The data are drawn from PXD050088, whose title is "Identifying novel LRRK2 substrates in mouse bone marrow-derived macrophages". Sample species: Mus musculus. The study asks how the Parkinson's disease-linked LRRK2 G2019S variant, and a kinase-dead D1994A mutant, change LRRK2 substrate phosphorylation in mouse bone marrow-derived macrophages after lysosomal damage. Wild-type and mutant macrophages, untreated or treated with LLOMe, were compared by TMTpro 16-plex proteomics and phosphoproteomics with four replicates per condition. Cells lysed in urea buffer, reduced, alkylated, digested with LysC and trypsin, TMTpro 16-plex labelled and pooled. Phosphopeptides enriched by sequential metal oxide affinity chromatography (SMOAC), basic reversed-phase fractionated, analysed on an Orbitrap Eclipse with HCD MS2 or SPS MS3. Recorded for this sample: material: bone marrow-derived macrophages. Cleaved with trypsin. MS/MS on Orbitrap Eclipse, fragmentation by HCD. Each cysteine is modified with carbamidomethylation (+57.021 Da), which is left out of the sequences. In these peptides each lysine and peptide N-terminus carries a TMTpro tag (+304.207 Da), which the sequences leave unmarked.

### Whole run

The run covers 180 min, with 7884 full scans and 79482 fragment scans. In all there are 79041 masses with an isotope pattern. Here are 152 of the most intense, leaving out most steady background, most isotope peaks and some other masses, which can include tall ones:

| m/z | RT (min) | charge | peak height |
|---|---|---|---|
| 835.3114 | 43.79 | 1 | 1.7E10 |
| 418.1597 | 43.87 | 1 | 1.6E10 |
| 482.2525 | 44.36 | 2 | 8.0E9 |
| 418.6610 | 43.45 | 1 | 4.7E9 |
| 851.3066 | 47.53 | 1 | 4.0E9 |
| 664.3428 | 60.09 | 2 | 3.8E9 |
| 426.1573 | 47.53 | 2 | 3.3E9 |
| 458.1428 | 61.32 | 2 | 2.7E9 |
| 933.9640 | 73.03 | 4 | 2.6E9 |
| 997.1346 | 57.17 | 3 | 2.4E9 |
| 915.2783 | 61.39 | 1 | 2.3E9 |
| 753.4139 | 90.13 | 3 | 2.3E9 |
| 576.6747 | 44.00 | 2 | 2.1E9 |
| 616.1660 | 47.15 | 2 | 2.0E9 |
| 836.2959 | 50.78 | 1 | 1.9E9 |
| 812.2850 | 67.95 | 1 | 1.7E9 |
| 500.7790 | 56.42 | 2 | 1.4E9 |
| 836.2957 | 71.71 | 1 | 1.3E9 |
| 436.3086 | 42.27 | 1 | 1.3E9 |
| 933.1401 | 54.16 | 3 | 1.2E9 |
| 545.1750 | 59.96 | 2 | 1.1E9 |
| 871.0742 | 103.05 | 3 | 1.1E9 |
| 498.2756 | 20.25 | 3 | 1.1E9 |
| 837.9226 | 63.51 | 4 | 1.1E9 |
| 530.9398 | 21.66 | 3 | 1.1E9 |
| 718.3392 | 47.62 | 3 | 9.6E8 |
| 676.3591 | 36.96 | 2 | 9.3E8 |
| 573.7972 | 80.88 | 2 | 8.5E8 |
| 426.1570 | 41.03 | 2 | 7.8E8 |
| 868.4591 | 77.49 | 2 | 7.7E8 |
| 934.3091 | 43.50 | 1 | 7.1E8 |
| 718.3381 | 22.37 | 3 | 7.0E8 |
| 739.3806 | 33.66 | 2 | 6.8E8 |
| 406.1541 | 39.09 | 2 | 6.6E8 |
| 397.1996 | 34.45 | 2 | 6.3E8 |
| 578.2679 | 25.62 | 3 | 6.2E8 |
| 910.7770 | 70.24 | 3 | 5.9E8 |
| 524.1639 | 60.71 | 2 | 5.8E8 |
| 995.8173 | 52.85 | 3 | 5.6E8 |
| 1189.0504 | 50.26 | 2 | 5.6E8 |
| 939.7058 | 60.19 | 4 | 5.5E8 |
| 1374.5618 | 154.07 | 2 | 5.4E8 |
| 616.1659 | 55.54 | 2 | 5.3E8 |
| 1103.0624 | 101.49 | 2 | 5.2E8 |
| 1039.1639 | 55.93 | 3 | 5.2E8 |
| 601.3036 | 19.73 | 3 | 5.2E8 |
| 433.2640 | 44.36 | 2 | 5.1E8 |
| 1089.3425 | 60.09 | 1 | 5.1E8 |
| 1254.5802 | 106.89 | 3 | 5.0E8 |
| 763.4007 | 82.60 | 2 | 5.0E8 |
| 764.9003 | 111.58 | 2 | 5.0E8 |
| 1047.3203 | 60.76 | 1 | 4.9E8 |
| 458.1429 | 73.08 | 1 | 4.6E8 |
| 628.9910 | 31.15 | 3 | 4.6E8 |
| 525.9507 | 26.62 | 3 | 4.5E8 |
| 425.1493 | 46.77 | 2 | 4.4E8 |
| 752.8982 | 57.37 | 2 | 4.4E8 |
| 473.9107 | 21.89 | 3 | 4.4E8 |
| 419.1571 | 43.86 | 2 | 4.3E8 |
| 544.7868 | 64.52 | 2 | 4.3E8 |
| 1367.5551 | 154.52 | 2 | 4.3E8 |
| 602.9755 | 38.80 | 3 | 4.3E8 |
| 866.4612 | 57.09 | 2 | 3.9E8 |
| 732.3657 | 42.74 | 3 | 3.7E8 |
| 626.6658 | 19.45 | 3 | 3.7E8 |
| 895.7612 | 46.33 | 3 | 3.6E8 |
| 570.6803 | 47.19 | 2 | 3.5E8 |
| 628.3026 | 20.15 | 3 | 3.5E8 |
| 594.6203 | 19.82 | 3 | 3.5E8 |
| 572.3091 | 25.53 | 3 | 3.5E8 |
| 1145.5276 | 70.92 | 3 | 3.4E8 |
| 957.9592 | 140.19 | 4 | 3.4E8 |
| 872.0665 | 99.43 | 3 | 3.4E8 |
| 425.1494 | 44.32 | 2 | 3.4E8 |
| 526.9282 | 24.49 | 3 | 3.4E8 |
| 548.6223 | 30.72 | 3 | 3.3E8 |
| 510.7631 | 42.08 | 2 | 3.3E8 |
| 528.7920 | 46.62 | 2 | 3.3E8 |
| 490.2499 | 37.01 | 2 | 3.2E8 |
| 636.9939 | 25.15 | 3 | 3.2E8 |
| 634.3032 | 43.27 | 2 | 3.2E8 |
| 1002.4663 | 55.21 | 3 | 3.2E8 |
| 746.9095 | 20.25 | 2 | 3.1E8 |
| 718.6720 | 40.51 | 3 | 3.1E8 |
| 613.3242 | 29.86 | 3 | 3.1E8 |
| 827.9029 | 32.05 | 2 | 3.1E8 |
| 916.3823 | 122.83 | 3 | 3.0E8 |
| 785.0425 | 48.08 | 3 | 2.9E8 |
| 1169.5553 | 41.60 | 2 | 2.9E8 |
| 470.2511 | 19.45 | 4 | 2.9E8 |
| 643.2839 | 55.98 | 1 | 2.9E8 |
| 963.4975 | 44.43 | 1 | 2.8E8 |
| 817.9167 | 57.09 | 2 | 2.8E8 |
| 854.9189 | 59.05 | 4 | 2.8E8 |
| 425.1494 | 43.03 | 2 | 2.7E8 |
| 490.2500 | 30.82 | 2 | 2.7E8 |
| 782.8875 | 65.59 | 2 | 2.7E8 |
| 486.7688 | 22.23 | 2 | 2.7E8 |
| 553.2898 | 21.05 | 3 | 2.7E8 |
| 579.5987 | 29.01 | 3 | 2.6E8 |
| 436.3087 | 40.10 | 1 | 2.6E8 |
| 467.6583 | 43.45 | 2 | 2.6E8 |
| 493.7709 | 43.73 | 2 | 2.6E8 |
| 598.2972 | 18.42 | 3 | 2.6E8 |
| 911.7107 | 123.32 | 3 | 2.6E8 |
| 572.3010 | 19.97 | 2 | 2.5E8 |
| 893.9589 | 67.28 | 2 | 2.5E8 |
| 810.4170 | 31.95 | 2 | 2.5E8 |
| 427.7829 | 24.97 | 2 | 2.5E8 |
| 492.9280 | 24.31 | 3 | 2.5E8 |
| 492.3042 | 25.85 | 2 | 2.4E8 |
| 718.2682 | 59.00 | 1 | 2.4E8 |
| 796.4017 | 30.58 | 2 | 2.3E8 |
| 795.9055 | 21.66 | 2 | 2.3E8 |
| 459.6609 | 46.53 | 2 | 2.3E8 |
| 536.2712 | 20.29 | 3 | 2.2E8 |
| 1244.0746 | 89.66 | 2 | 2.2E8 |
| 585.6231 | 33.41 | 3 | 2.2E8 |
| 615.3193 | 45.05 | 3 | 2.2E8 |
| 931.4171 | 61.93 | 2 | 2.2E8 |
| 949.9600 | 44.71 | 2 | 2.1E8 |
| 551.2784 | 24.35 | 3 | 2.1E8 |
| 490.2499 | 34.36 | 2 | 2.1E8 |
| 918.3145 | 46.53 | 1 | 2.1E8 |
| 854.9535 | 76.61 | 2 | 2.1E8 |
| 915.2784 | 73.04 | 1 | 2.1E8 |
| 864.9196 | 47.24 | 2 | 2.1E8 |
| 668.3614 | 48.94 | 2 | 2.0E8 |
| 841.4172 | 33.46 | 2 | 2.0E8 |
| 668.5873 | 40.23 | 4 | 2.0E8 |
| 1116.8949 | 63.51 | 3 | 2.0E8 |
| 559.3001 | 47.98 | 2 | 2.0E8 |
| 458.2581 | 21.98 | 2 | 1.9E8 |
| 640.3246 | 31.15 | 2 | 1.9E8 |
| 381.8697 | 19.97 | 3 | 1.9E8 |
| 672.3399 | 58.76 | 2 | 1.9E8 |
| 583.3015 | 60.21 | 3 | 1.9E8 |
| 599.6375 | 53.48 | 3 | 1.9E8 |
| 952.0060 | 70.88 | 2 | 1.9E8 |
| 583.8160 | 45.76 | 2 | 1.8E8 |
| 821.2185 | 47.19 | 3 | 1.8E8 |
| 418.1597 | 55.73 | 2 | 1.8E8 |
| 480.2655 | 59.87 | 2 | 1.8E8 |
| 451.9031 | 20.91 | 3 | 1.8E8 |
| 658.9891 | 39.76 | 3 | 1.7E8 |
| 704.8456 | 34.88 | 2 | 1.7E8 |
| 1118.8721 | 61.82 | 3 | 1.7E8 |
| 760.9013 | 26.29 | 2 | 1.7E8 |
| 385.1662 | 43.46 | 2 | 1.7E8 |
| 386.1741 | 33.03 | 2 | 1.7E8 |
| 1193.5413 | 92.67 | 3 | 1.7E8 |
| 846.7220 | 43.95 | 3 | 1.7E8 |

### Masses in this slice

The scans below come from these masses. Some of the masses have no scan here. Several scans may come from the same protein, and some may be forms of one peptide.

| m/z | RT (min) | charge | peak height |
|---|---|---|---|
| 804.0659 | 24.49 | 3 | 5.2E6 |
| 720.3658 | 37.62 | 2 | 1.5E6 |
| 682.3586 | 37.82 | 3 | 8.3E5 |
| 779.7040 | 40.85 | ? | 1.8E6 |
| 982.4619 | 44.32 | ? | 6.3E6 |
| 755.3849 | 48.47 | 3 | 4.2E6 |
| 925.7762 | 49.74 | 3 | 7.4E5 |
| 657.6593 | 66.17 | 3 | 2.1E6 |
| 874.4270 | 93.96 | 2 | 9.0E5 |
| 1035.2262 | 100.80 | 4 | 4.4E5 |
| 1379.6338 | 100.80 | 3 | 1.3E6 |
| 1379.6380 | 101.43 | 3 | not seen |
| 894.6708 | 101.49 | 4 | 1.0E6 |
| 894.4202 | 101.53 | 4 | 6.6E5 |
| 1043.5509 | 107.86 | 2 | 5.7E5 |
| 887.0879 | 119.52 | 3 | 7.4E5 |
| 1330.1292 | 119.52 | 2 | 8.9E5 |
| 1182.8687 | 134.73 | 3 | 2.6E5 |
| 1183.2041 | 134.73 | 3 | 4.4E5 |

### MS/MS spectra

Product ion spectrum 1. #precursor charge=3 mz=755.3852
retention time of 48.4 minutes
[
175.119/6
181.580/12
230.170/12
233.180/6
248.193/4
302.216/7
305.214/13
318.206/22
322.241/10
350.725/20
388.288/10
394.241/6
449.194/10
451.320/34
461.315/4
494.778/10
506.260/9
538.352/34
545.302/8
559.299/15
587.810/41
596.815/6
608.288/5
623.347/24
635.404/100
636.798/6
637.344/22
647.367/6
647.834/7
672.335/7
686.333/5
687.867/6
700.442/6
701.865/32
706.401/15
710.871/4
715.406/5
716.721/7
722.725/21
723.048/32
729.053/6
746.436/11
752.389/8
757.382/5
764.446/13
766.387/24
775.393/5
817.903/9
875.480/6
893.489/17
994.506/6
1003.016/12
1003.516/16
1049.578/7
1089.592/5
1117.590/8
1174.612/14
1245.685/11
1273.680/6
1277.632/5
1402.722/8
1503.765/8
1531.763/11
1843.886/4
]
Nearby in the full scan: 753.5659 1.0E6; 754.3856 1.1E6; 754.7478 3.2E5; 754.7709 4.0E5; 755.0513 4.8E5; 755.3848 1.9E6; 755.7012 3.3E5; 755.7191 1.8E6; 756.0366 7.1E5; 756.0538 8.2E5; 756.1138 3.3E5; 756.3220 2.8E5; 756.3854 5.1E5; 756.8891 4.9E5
Rank 1: RGIS(ph)SSNEGVEEPSK - good, 95%
Peaks accounted for: 305.21 tag ion | 318.21 y3^2+ | 350.73 b4-H3PO4^2+ | 394.24 b5-H3PO4^2+ | 451.32 y1 | 461.32 b1 | 494.78 b7-H3PO4^2+ | 538.35 y2 | 559.30 b8-H3PO4^2+ | 587.81 b9-H3PO4^2+ | 608.29 b8^2+ | 635.40 y3 | 636.80 b9^2+ | 637.34 b10-H3PO4^2+ | 686.33 b10^2+ | 700.44 b4-H3PO4 | 701.87 b11-H3PO4^2+ | 722.73 prec-H3PO4^3+ | 746.44 y4-H2O | 764.45 y4 | 766.39 b12-H3PO4^2+ | 875.48 y5-H2O | 893.49 y5 | 1049.58 y7 | 1117.59 b8-H3PO4 | 1174.61 b9-H3PO4 | 1273.68 b10-H3PO4 | 1402.72 b11-H3PO4 | 1531.76 b12-H3PO4

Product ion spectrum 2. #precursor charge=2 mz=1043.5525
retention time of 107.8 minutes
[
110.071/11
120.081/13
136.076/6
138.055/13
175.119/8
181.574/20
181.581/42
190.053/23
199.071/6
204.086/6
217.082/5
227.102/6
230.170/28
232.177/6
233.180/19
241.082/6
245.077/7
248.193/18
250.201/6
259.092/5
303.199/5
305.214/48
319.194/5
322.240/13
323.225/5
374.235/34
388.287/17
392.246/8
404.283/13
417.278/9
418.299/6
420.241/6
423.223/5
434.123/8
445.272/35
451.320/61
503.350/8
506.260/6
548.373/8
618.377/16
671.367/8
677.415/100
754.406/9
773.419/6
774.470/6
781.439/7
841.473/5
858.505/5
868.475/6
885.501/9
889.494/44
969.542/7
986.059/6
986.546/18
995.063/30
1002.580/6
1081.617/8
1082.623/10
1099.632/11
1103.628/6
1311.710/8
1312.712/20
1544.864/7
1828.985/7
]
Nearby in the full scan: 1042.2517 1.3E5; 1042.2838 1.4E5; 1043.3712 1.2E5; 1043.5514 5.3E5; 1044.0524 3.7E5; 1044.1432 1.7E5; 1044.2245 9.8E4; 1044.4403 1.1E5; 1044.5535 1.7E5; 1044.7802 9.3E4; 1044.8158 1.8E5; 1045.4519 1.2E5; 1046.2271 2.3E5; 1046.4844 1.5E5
Rank 1: S(ph)APETLTLPDPEK - good, 95%
Peaks accounted for: 305.21 tag ion | 423.22 int. LPDP | 445.27 b2-H3PO4 | 451.32 y1 | 671.37 b4-H3PO4 | 677.42 y3 | 885.50 b6-H3PO4 | 889.49 y5 | 986.55 b7-H3PO4 | 1002.58 y6 | 1099.63 b8-H3PO4 | 1103.63 y7 | 1311.71 b10-H3PO4

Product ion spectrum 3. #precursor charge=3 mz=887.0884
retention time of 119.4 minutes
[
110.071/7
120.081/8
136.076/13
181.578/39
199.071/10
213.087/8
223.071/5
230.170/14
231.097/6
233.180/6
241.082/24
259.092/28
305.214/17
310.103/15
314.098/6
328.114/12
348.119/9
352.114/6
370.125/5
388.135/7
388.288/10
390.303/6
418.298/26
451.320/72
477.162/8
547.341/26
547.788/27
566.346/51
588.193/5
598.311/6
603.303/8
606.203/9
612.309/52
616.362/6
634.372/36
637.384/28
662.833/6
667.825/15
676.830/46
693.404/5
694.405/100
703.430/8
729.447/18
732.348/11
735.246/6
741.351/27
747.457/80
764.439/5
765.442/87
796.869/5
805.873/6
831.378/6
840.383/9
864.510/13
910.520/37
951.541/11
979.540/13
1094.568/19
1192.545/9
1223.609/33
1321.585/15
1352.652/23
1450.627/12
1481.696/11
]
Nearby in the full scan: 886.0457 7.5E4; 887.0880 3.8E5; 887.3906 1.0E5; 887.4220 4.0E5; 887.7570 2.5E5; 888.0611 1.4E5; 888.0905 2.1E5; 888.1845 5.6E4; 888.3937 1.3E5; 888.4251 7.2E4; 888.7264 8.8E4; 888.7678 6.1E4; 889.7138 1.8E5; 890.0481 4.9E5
Rank 1: LESLYS(ph)DEEEESVAGADK - firm, 99%
Peaks accounted for: 136.08 immonium Y | 231.10 int. EE-CO | 241.08 int. EE-H2O | 259.09 int. EE | 305.21 tag ion | 370.13 int. EEE-H2O | 388.14 int. EEE | 390.30 a1 | 418.30 b1 | 451.32 y1 | 547.34 b2 | 566.35 y2 | 616.36 b3-H2O | 634.37 b3 | 637.38 y3 | 694.41 y4 | 729.45 b4-H2O | 747.46 b4 | 765.44 y5 | 864.51 y6 | 910.52 b5 | 951.54 y7 | 979.54 b6-H3PO4 | 1094.57 b7-H3PO4 | 1192.55 b7 | 1223.61 b8-H3PO4 | 1321.59 b8 | 1352.65 b9-H3PO4 | 1450.63 b9 | 1481.70 b10-H3PO4

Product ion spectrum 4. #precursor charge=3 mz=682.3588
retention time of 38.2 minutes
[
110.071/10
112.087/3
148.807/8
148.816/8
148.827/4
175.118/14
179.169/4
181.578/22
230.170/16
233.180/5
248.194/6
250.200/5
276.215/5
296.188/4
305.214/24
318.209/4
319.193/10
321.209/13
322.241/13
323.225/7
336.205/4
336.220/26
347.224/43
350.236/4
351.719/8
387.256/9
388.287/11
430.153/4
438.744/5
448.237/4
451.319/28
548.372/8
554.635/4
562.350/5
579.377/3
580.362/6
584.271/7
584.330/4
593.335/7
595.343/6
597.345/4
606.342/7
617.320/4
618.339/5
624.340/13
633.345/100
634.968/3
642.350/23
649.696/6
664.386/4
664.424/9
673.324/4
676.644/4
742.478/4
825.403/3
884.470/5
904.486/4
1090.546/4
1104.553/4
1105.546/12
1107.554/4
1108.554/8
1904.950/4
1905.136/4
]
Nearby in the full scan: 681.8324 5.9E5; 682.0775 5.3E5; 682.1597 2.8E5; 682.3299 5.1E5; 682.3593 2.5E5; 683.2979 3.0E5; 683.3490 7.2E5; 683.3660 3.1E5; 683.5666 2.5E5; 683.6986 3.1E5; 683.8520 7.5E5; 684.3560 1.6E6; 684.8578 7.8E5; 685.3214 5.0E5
Rank 1: unidentified

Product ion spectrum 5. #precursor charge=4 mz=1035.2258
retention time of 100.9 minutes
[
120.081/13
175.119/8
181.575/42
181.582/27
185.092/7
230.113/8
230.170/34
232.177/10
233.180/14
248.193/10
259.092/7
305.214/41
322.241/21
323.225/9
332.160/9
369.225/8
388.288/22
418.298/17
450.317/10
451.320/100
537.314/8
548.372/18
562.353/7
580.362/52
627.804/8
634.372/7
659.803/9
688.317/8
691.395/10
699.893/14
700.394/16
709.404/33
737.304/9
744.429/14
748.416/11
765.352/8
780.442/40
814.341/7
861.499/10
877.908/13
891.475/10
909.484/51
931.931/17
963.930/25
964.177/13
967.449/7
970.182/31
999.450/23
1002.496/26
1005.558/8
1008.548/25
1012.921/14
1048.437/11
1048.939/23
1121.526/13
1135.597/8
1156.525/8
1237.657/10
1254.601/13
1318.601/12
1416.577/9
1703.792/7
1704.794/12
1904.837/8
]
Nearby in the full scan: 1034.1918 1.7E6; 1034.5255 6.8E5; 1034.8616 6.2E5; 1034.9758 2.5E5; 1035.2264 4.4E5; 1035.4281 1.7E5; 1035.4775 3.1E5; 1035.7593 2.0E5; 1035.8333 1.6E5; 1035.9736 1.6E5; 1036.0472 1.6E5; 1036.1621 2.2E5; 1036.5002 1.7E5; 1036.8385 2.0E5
Rank 1: RGPEGEGS(ph)M(ox)DGPGPQGDAPSFLSDSATQVEAEEK at M+1 - good, 90%
Peaks accounted for: 120.08 immonium F | 185.09 int. PS | 230.11 int. TQ | 259.09 int. EE | 305.21 tag ion | 332.16 int. PSF | 451.32 y1 | 562.35 y2-H2O | 580.36 y2 | 659.80 b10-H3PO4^2+ | 688.32 b11-H3PO4^2+ | 691.40 y3-H2O | 709.40 y3 | 737.30 b11^2+ | 744.43 b4 | 765.35 b13-H3PO4^2+ | 780.44 y4 | 814.34 b13^2+ | 877.91 b15-H3PO4^2+ | 891.48 y5-H2O | 909.48 y5 | 963.93 b17-H3PO4^2+ | 999.45 b18-H3PO4^2+ | 1008.55 y6 | 1012.92 b17^2+ | 1048.44 b18^2+ | 1048.94 b18^2+ M+1 | 1237.66 y8 | 1318.60 b10-H3PO4 | 1416.58 b10

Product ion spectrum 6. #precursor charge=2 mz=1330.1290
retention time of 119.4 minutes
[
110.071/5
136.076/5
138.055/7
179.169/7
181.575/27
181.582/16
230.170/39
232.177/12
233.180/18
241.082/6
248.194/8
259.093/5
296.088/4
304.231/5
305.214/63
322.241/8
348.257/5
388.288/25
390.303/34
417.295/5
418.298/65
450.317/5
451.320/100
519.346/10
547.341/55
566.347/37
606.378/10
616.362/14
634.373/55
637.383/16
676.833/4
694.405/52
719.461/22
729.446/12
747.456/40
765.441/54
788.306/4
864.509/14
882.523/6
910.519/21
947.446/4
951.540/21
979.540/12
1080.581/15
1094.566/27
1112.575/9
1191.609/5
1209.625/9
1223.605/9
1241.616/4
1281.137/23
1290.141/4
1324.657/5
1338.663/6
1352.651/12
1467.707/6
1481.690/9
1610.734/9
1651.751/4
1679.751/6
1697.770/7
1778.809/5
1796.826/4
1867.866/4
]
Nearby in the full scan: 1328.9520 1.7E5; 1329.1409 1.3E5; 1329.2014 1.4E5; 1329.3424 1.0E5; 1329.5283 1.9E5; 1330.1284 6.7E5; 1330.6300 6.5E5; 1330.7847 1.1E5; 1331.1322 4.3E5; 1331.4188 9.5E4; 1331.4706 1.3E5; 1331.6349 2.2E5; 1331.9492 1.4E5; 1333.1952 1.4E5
Same neutral mass as scan 3, in a different charge state and at about the same time. The peaks in common include scan 3's b5, y1, y2, y3, y4, y5, y6 and y7.
Rank 1: LESLYS(ph)DEEEESVAGADK - firm, 99%
Peaks accounted for: 136.08 immonium Y | 241.08 int. EE-H2O | 259.09 int. EE | 305.21 tag ion | 390.30 a1 | 418.30 b1 | 451.32 y1 | 519.35 a2 | 547.34 b2 | 566.35 y2 | 606.38 a3 | 616.36 b3-H2O | 634.37 b3 | 637.38 y3 | 694.41 y4 | 719.46 a4 | 729.45 b4-H2O | 747.46 b4 | 765.44 y5 | 864.51 y6 | 882.52 a5 | 910.52 b5 | 951.54 y7 | 979.54 b6-H3PO4 | 1080.58 y8 | 1094.57 b7-H3PO4 | 1191.61 y9-H2O | 1209.63 y9 | 1223.61 b8-H3PO4 | 1281.14 prec-H3PO4^2+ | 1338.66 y10 | 1352.65 b9-H3PO4 | 1467.71 y11 | 1481.69 b10-H3PO4 | 1610.73 b11-H3PO4 | 1651.75 y13-H3PO4 | 1697.77 b12-H3PO4 | 1796.83 b13-H3PO4 | 1867.87 b14-H3PO4

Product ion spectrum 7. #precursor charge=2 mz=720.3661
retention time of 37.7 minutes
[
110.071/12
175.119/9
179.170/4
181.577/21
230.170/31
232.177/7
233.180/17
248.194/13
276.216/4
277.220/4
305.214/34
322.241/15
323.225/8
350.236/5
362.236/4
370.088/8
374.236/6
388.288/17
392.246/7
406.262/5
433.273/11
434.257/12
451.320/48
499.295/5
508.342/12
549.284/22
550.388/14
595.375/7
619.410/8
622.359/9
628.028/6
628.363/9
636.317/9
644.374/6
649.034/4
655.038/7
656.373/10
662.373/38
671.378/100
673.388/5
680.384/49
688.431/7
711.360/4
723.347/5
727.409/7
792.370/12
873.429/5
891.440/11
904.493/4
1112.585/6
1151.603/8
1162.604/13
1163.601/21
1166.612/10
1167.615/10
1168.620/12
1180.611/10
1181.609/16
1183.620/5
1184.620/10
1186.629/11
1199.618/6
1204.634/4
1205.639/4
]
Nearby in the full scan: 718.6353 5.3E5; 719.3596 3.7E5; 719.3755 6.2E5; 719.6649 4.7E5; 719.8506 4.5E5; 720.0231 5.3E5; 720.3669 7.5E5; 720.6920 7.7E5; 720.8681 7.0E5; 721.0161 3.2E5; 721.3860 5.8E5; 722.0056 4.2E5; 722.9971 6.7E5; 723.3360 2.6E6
Rank 1: EDSSS(ph)VK - firm, 98%
Peaks accounted for: 305.21 tag ion | 406.26 a1 | 434.26 b1 | 451.32 y1 | 549.28 b2 | 550.39 y2 | 619.41 y3-H3PO4 | 636.32 b3 | 671.38 prec-H3PO4^2+ | 711.36 prec-H2O^2+ | 723.35 b4 | 792.37 b5-H3PO4

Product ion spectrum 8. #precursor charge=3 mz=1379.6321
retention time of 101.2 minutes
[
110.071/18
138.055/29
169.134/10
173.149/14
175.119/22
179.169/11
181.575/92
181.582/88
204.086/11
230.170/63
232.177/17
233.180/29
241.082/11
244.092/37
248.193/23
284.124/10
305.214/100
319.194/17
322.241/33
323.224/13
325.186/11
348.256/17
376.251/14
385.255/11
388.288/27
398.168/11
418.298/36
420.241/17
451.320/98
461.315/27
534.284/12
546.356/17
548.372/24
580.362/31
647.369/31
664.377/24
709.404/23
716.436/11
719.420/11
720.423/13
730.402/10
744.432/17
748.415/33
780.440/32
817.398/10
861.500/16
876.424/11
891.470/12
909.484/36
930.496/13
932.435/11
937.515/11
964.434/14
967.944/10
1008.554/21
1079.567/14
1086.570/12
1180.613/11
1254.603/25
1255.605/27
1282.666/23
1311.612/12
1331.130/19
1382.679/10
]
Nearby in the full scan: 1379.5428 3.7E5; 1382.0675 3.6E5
Rank 1: RGPEGEGSM(ox)DGPGPQGDAPSFLSDS(ph)ATQVEAEEK - speculative, 35% or RGPEGEGSM(ox)DGPGPQGDAPSFLS(ph)DSATQVEAEEK - speculative, 25% or RGPEGEGSM(ox)DGPGPQGDAPS(ph)FLSDSATQVEAEEK - speculative, 15% or RGPEGEGSM(ox)DGPGPQGDAPSFLSDSAT(ph)QVEAEEK - speculative, 10%
Fragments explained for the leading candidate: 244.09 int. GEG | 284.12 int. GPE | 305.21 tag ion | 398.17 int. PQGD | 451.32 y1 | 461.32 b1 | 580.36 y2 | 709.40 y3 | 716.44 a4 | 744.43 b4 | 780.44 y4 | 891.47 y5-H2O | 909.48 y5 | 930.50 b6 | 1008.55 y6

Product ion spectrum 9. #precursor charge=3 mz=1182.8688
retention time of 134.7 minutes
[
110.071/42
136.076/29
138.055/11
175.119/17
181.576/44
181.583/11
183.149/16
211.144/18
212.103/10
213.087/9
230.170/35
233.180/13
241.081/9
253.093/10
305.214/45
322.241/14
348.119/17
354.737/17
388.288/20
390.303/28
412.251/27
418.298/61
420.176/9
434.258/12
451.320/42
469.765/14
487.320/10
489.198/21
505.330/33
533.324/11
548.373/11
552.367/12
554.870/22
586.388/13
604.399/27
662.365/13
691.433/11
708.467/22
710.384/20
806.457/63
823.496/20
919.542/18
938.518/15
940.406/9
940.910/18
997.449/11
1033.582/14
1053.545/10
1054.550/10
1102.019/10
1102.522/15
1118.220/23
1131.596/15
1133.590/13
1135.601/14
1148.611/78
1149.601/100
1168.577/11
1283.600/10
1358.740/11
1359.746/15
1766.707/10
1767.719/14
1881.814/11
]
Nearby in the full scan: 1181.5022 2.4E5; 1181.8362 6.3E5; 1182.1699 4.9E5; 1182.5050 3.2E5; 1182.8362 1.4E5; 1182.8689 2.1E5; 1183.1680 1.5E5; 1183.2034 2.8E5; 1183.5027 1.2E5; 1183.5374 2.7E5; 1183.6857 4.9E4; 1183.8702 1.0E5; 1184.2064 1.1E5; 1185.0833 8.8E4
Rank 1: ISVSDLNDPIILS(ph)S(ph)DDDDDDDDRTK - firm, 99%
Peaks accounted for: 183.15 int. PI-CO | 211.14 int. PI | 213.09 int. DP | 305.21 tag ion | 354.74 y3^2+ | 390.30 a1 | 412.25 y4^2+ | 418.30 b1 | 451.32 y1 | 469.77 y5^2+ | 487.32 b2-H2O | 505.33 b2 | 552.37 y2 | 586.39 b3-H2O | 604.40 b3 | 691.43 b4 | 708.47 y3 | 806.46 b5 | 823.50 y4 | 919.54 b6 | 938.52 y5 | 1033.58 b7 | 1053.55 y6 | 1054.55 y6 M+1 | 1148.61 b8 | 1168.58 y7 | 1283.60 y8 | 1358.74 b10 | 1359.75 b10 M+1

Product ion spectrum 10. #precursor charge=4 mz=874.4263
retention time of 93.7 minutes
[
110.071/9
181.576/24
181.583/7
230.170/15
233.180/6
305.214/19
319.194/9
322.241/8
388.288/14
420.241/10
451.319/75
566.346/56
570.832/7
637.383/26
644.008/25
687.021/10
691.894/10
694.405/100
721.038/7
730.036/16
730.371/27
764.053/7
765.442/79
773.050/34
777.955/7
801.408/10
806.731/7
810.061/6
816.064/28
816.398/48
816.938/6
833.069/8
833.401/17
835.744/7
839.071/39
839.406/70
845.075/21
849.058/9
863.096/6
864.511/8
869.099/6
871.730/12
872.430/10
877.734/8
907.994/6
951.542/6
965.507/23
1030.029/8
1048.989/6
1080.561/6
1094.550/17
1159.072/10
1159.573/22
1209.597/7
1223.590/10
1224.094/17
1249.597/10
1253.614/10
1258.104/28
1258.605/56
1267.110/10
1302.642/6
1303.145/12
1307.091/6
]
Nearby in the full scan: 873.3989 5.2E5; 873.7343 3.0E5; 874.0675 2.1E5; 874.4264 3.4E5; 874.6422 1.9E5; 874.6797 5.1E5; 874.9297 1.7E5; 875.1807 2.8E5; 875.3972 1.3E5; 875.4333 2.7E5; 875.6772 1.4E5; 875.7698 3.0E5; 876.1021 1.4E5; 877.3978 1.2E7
Against scan 6, the neutral mass is about 835.43 Da heavier. The peaks in common include that scan's y1, y2, y3, y4, y5, y6 and y7.
Rank 1: DRHSALRLES(ph)LYSDEEEESVAGADK - tentative, 60% or DRHSALRLESLYS(ph)DEEEESVAGADK - speculative, 35%
Fragments explained for the leading candidate: 110.07 immonium H | 305.21 tag ion | 319.19 y3^2+ | 420.24 b1 | 451.32 y1 | 566.35 y2 | 570.83 b7^2+ | 637.38 y3 | 691.89 b9^2+ | 694.41 y4 | 765.44 y5 | 864.51 y6 | 877.73 b19^3+ | 907.99 b13-H3PO4^2+ | 951.54 y7 | 965.51 b14-H3PO4^2+ | 1030.03 b15-H3PO4^2+ | 1094.55 b16-H3PO4^2+ | 1159.07 b17-H3PO4^2+ | 1159.57 b17-H3PO4^2+ M+1 | 1223.59 b18-H3PO4^2+ | 1224.09 b18-H3PO4^2+ M+1 | 1267.11 b19-H3PO4^2+ | 1307.09 b19-H2O^2+

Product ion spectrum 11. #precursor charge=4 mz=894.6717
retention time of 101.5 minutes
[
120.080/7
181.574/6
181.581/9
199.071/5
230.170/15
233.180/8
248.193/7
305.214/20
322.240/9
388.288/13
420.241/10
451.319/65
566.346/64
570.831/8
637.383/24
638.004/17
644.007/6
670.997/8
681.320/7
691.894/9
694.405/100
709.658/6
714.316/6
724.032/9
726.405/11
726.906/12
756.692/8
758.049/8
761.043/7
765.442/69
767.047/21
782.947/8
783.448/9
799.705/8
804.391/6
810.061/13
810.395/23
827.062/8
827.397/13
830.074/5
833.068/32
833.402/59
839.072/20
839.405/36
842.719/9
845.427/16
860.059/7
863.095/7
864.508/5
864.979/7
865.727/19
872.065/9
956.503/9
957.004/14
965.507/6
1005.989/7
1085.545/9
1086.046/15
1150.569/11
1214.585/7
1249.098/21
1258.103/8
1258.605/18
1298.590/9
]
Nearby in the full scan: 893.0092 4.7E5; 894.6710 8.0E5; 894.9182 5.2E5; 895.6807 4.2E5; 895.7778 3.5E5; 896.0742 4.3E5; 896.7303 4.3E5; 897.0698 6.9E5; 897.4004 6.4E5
Rank 1: DRHSALRLES(ph)LYSDEEEES(ph)VAGADK at M+1 - fair, 80% or DRHSALRLES(ph)LYS(ph)DEEEESVAGADK at M+1 - speculative, 10%
Fragments explained for the leading candidate: 305.21 tag ion | 420.24 b1 | 451.32 y1 | 566.35 y2 | 570.83 b7^2+ | 637.38 y3 | 691.89 b9^2+ | 694.41 y4 | 726.41 b10-H3PO4^2+ | 726.91 b10-H3PO4^2+ M+1 | 765.44 y5 | 782.95 b11-H3PO4^2+ | 783.45 b11-H3PO4^2+ M+1 | 864.51 y6 | 965.51 b14-H3PO4^2+ | 1005.99 b14-NH3^2+

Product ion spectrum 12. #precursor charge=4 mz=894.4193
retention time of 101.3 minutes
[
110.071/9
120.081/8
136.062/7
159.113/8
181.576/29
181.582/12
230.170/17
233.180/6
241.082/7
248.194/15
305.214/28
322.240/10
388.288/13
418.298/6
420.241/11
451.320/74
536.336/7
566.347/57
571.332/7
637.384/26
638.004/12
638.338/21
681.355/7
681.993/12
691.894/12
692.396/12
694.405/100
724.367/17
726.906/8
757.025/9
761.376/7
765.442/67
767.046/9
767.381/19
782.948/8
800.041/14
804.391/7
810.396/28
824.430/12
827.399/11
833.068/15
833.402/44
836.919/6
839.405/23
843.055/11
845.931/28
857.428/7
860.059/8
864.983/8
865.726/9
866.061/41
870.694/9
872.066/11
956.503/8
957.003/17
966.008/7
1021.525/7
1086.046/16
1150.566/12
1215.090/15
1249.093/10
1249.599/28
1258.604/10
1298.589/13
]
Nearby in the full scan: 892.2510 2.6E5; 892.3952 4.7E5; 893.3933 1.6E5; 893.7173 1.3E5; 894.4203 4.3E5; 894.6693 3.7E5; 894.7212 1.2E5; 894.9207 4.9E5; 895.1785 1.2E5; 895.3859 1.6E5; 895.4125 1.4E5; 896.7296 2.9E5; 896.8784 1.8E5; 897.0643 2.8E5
Rank 1: DRHSALRLES(ph)LYS(ph)DEEEESVAGADK - speculative, 30% or DRHSALRLES(ph)LY(ph)SDEEEESVAGADK - speculative, 20% or DRHSALRLES(ph)LYSDEEEES(ph)VAGADK - speculative, 15% or DRHS(ph)ALRLESLYS(ph)DEEEESVAGADK - speculative, 5%
Fragments explained for the leading candidate: 110.07 immonium H | 305.21 tag ion | 420.24 b1 | 451.32 y1 | 566.35 y2 | 637.38 y3 | 691.89 b9^2+ | 692.40 b9^2+ M+1 | 694.41 y4 | 765.44 y5 | 782.95 b11-H3PO4^2+

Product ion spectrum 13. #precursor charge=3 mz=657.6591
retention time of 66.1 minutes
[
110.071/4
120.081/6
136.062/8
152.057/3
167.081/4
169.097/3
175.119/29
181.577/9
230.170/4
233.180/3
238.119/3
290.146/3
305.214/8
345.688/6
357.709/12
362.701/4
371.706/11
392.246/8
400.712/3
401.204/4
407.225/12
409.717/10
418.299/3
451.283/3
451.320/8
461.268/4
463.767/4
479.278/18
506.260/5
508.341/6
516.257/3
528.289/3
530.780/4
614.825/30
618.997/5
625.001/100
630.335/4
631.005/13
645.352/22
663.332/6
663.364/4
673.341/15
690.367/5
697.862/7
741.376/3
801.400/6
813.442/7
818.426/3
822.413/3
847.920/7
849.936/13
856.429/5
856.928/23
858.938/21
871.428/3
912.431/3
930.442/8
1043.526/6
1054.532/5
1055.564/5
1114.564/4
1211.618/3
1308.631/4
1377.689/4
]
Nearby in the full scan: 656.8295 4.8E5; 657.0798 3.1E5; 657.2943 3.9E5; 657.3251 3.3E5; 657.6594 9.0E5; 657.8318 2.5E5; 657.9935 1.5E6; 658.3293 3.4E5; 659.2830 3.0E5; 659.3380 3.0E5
Rank 1: SSPS(ph)PALEQPFRDR - firm, 99%
Peaks accounted for: 120.08 immonium F | 169.10 int. PA | 175.12 y1 | 290.15 y2 | 305.21 tag ion | 345.69 y5^2+ | 392.25 b1 | 400.71 y6-H2O^2+ | 401.20 y6-NH3^2+ | 409.72 y6^2+ | 451.28 a2 | 461.27 b2-H2O | 479.28 b2 | 516.26 int. PFRD | 530.78 y8^2+ | 614.83 y10^2+ | 625.00 prec-H3PO4^3+ | 645.35 b4-H3PO4 | 673.34 y5-NH3 | 690.37 y5 | 697.86 y12-H3PO4^2+ | 741.38 y13-H3PO4^2+ | 801.40 y6-NH3 | 813.44 b6-H3PO4 | 818.43 y6 | 849.94 b13-H3PO4^2+ | 930.44 y7-NH3 | 1043.53 y8-NH3 | 1055.56 b8-H3PO4 | 1114.56 y9-NH3 | 1211.62 y10-NH3

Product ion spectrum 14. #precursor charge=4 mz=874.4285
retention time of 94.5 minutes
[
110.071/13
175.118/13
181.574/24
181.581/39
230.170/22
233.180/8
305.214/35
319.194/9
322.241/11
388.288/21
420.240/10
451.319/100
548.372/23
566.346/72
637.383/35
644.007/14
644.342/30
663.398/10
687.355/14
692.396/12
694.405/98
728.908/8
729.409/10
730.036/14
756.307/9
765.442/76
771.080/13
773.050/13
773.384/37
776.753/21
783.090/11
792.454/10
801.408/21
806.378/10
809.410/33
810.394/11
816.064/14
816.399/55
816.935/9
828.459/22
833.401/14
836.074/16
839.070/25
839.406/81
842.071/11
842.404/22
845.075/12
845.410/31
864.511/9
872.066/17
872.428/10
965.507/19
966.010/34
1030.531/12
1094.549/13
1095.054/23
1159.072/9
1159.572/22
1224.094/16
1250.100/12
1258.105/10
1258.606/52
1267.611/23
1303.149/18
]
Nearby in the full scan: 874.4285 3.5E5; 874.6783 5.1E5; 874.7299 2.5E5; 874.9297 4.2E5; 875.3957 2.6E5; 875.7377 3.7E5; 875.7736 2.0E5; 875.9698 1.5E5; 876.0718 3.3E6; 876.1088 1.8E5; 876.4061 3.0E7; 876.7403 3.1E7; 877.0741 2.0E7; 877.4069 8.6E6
Rank 1: DRHS(ph)ALRLESLYSDEEEESVAGADK - tentative, 40% or DRHSALRLES(ph)LYSDEEEESVAGADK - speculative, 30% or DRHSALRLESLYS(ph)DEEEESVAGADK - speculative, 20%
Fragments explained for the leading candidate: 110.07 immonium H | 305.21 tag ion | 319.19 y3^2+ | 420.24 b1 | 451.32 y1 | 566.35 y2 | 637.38 y3 | 694.41 y4 | 765.44 y5 | 864.51 y6 | 965.51 b14-H3PO4^2+ | 966.01 b14-H3PO4^2+ M+1 | 1094.55 b16-H3PO4^2+ | 1095.05 b16-H3PO4^2+ M+1 | 1159.07 b17-H3PO4^2+ | 1159.57 b17-H3PO4^2+ M+1

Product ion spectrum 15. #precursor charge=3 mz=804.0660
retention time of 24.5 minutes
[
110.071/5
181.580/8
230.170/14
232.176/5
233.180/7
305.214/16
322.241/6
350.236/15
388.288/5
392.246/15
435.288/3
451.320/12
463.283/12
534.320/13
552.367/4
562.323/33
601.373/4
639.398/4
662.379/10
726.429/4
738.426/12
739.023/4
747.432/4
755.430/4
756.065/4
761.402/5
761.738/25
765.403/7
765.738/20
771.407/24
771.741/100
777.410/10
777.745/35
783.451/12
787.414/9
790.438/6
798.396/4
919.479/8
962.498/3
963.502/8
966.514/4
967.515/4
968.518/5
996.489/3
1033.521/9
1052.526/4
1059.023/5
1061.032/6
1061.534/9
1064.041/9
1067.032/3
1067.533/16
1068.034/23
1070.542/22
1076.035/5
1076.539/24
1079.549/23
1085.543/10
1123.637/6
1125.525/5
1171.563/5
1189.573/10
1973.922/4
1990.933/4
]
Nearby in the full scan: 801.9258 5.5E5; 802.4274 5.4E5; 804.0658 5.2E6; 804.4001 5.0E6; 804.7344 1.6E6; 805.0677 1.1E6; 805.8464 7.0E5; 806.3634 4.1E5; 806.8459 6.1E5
Rank 1: SAAQQENSS(ph)PSRGSSTK - good, 85% or SAAQQENS(ph)SPSRGSSTK - speculative, 10%
Fragments explained for the leading candidate: 305.21 tag ion | 392.25 b1 | 435.29 a2 | 451.32 y1 | 463.28 b2 | 534.32 b3 | 552.37 y2 | 562.32 y8^2+ | 639.40 y3 | 662.38 b4 | 726.43 y4 | 771.41 prec-H3PO4^3+ | 783.45 y5 | 790.44 b5 | 798.40 prec-NH3^3+ | 919.48 b6 | 1033.52 b7 | 1123.64 y8 | 1189.57 b9-H3PO4

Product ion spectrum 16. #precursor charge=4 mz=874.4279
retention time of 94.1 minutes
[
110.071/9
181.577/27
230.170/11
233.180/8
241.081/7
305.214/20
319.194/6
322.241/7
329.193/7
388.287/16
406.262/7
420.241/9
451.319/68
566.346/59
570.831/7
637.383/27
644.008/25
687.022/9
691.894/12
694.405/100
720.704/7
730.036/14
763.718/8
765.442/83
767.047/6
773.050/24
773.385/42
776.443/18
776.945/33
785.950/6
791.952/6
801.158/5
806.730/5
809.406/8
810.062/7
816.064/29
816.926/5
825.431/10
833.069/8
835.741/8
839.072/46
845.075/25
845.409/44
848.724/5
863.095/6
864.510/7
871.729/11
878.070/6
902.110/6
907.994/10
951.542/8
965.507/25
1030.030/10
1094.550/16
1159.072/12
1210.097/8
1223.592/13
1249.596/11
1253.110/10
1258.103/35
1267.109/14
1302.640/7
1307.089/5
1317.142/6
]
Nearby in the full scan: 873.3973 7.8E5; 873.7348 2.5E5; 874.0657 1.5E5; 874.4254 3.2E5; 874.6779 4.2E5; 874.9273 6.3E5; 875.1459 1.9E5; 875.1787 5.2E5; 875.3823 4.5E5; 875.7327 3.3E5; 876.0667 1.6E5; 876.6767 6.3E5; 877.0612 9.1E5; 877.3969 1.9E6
Against scan 6, the neutral mass is about 835.44 Da heavier. The peaks in common include that scan's y1, y2, y3, y4, y5, y6 and y7.
Rank 1: DRHSALRLESLYS(ph)DEEEESVAGADK - good, 85% or DRHSALRLES(ph)LYSDEEEESVAGADK - speculative, 10%
Fragments explained for the leading candidate: 110.07 immonium H | 305.21 tag ion | 319.19 y3^2+ | 420.24 b1 | 451.32 y1 | 566.35 y2 | 570.83 b7^2+ | 637.38 y3 | 691.89 b9^2+ | 694.41 y4 | 765.44 y5 | 791.95 b11^2+ | 848.72 b18^3+ | 864.51 y6 | 907.99 b13-H3PO4^2+ | 951.54 y7 | 965.51 b14-H3PO4^2+ | 1030.03 b15-H3PO4^2+ | 1094.55 b16-H3PO4^2+ | 1159.07 b17-H3PO4^2+ | 1223.59 b18-H3PO4^2+ | 1267.11 b19-H3PO4^2+ | 1307.09 b19-H2O^2+

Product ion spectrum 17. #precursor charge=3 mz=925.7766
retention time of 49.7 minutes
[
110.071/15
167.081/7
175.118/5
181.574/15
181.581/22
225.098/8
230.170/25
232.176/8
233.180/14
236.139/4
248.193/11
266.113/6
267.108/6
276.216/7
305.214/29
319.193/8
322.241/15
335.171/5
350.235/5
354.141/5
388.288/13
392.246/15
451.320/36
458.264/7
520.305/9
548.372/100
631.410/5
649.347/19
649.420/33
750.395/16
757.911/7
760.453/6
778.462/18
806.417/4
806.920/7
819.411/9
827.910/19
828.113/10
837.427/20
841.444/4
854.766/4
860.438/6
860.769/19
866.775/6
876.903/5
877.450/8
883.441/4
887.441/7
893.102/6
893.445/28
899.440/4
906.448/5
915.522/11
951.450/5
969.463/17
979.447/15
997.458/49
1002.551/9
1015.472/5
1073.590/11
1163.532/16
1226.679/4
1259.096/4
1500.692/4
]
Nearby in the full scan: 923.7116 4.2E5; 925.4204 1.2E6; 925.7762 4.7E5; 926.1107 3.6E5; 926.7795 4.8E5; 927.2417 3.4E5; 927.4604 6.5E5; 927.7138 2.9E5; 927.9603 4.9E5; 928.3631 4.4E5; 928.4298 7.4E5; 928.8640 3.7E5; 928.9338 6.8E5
Rank 1: SQETSCPS(ph)PASSVASHETPK - firm, 98%
Peaks accounted for: 110.07 immonium H | 225.10 int. SH | 267.11 int. HE | 305.21 tag ion | 354.14 int. SHE | 392.25 b1 | 451.32 y1 | 458.26 y5^2+ | 520.31 b2 | 548.37 y2 | 631.41 y3-H2O | 649.35 b3 | 649.42 y3 | 750.40 b4 | 757.91 y12^2+ | 760.45 y4-H2O | 778.46 y4 | 819.41 b5-H2O | 837.43 b5 | 915.52 y5 | 969.46 a6 | 979.45 b6-H2O | 997.46 b6 | 1002.55 y6 | 1073.59 y7 | 1163.53 b8-H3PO4

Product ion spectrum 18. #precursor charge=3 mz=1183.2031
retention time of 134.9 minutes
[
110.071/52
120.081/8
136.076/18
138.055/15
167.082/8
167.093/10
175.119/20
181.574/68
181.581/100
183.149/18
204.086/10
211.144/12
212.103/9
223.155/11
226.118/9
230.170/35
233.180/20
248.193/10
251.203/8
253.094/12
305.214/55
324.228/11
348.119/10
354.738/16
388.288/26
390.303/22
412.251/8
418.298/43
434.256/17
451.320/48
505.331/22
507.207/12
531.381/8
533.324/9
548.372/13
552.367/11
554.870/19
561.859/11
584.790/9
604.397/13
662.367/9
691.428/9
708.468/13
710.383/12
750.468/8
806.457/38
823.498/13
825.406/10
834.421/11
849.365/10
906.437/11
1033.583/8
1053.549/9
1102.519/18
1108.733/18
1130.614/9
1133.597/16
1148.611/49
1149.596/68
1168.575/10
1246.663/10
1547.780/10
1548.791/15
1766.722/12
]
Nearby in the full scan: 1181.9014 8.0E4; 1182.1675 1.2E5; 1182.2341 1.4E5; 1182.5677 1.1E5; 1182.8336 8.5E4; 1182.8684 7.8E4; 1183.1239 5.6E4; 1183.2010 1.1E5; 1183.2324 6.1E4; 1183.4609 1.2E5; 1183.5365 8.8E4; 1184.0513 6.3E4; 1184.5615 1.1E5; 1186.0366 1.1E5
Rank 1: ISVSDLNDPIILS(ph)S(ph)DDDDDDDDRTK at M+1 - firm, 99%
Peaks accounted for: 305.21 tag ion | 324.23 int. PII | 354.74 y3^2+ | 390.30 a1 | 412.25 y4^2+ | 418.30 b1 | 451.32 y1 | 505.33 b2 | 552.37 y2 | 584.79 y7^2+ | 604.40 b3 | 691.43 b4 | 708.47 y3 | 806.46 b5 | 823.50 y4 | 1033.58 b7 | 1053.55 y6 | 1148.61 b8 | 1168.58 y7

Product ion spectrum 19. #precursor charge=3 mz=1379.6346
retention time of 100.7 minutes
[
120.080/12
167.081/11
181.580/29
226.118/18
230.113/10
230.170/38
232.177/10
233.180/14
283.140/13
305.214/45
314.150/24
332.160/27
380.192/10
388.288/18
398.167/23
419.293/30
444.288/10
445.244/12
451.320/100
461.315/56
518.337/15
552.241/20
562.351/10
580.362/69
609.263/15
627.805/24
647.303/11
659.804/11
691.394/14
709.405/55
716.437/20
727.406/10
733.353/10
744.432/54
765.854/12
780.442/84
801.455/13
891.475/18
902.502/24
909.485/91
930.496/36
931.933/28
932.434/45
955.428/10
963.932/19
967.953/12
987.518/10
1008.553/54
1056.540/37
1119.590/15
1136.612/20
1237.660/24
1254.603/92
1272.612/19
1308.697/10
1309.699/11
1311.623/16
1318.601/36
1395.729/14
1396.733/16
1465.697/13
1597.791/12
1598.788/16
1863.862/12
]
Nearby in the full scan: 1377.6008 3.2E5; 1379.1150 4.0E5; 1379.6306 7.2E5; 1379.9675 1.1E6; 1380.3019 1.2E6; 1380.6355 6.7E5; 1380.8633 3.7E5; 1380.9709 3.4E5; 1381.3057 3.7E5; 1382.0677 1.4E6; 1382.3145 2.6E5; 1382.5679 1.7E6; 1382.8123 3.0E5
Rank 1: RGPEGEGS(ph)M(ox)DGPGPQGDAPSFLSDSATQVEAEEK - firm, 98%
Peaks accounted for: 120.08 immonium F | 226.12 int. PQ | 230.11 int. TQ | 283.14 int. GPQ | 305.21 tag ion | 314.15 int. PSF-H2O | 332.16 int. PSF | 380.19 int. PGPQ | 398.17 int. PQGD | 445.24 int. PSFL | 451.32 y1 | 461.32 b1 | 518.34 b2 | 552.24 int. PGPQGD | 562.35 y2-H2O | 580.36 y2 | 647.30 int. PSFLSD | 659.80 b10-H3PO4^2+ | 691.39 y3-H2O | 709.41 y3 | 716.44 a4 | 727.41 b4-NH3 | 744.43 b4 | 780.44 y4 | 801.46 b5 | 891.48 y5-H2O | 902.50 a6 | 909.49 y5 | 930.50 b6 | 963.93 b17-H3PO4^2+ | 987.52 b7 | 1008.55 y6 | 1056.54 b8-H3PO4 | 1119.59 y7-NH3 | 1136.61 y7 | 1237.66 y8 | 1308.70 y9 | 1309.70 y9 M+1 | 1318.60 b10-H3PO4 | 1395.73 y10 | 1396.73 y10 M+1 | 1597.79 y12 | 1598.79 y12 M+1

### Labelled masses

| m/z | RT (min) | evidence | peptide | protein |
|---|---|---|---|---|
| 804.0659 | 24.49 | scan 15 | SAAQQENSS(ph)PSRGSSTK (site uncertain) | Cdkn2aip |
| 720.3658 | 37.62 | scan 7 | EDSSS(ph)VK | Synrg |
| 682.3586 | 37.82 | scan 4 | not assigned | - |
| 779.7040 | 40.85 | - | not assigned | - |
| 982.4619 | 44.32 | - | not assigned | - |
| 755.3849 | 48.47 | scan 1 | RGIS(ph)SSNEGVEEPSK | Cdkn2aip |
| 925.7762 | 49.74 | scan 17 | SQETSCPS(ph)PASSVASHETPK | Synrg |
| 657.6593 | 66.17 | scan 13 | SSPS(ph)PALEQPFRDR | Synrg |
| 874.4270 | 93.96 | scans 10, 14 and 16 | DRHSALRLESLYS(ph)DEEEESVAGADK (site uncertain) | Slc12a4 |
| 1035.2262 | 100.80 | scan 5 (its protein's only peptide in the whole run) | RGPEGEGS(ph)M(ox)DGPGPQGDAPSFLSDSATQVEAEEK at M+1 | Usp19 (rests on one peptide) |
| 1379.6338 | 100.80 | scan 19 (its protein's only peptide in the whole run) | RGPEGEGS(ph)M(ox)DGPGPQGDAPSFLSDSATQVEAEEK | Usp19 (rests on one peptide) |
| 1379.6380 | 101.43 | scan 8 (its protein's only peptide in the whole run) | RGPEGEGSM(ox)DGPGPQGDAPSFLSDS(ph)ATQVEAEEK (site uncertain) | Usp19 (rests on one peptide) |
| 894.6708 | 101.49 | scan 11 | DRHSALRLES(ph)LYSDEEEES(ph)VAGADK at M+1 (site uncertain) | Slc12a4 |
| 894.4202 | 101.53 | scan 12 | DRHSALRLES(ph)LYS(ph)DEEEESVAGADK (only a guess) | Slc12a4, if the peptide is right |
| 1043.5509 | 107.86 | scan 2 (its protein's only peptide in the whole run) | S(ph)APETLTLPDPEK | Pitpnc1 (rests on one peptide) |
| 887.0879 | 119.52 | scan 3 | LESLYS(ph)DEEEESVAGADK | Slc12a4 |
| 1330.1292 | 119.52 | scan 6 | LESLYS(ph)DEEEESVAGADK | Slc12a4 |
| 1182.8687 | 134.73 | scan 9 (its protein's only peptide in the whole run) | ISVSDLNDPIILS(ph)S(ph)DDDDDDDDRTK | Senp6 (rests on one peptide) |
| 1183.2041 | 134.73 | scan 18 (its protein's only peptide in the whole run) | ISVSDLNDPIILS(ph)S(ph)DDDDDDDDRTK at M+1 | Senp6 (rests on one peptide) |

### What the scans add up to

- Scans 1 and 15: 2 peptides of CDKN2A-interacting protein (Cdkn2aip, Q8BI72). These scans cover residues 121-135 and 161-177 of its 563 residues.
- Scans 3, 6, 10, 11, 14 and 16: 2 peptides of Solute carrier family 12 member 4 (Slc12a4, Q9JIS8). These scans cover residues 955-979 of its 1085 residues. Scan 12 may belong here too.
- Scans 7, 13 and 17: 3 peptides of Synergin gamma (Synrg, Q5SV85). These scans cover residues 797-803, 991-1010 and 1076-1089 of its 1306 residues.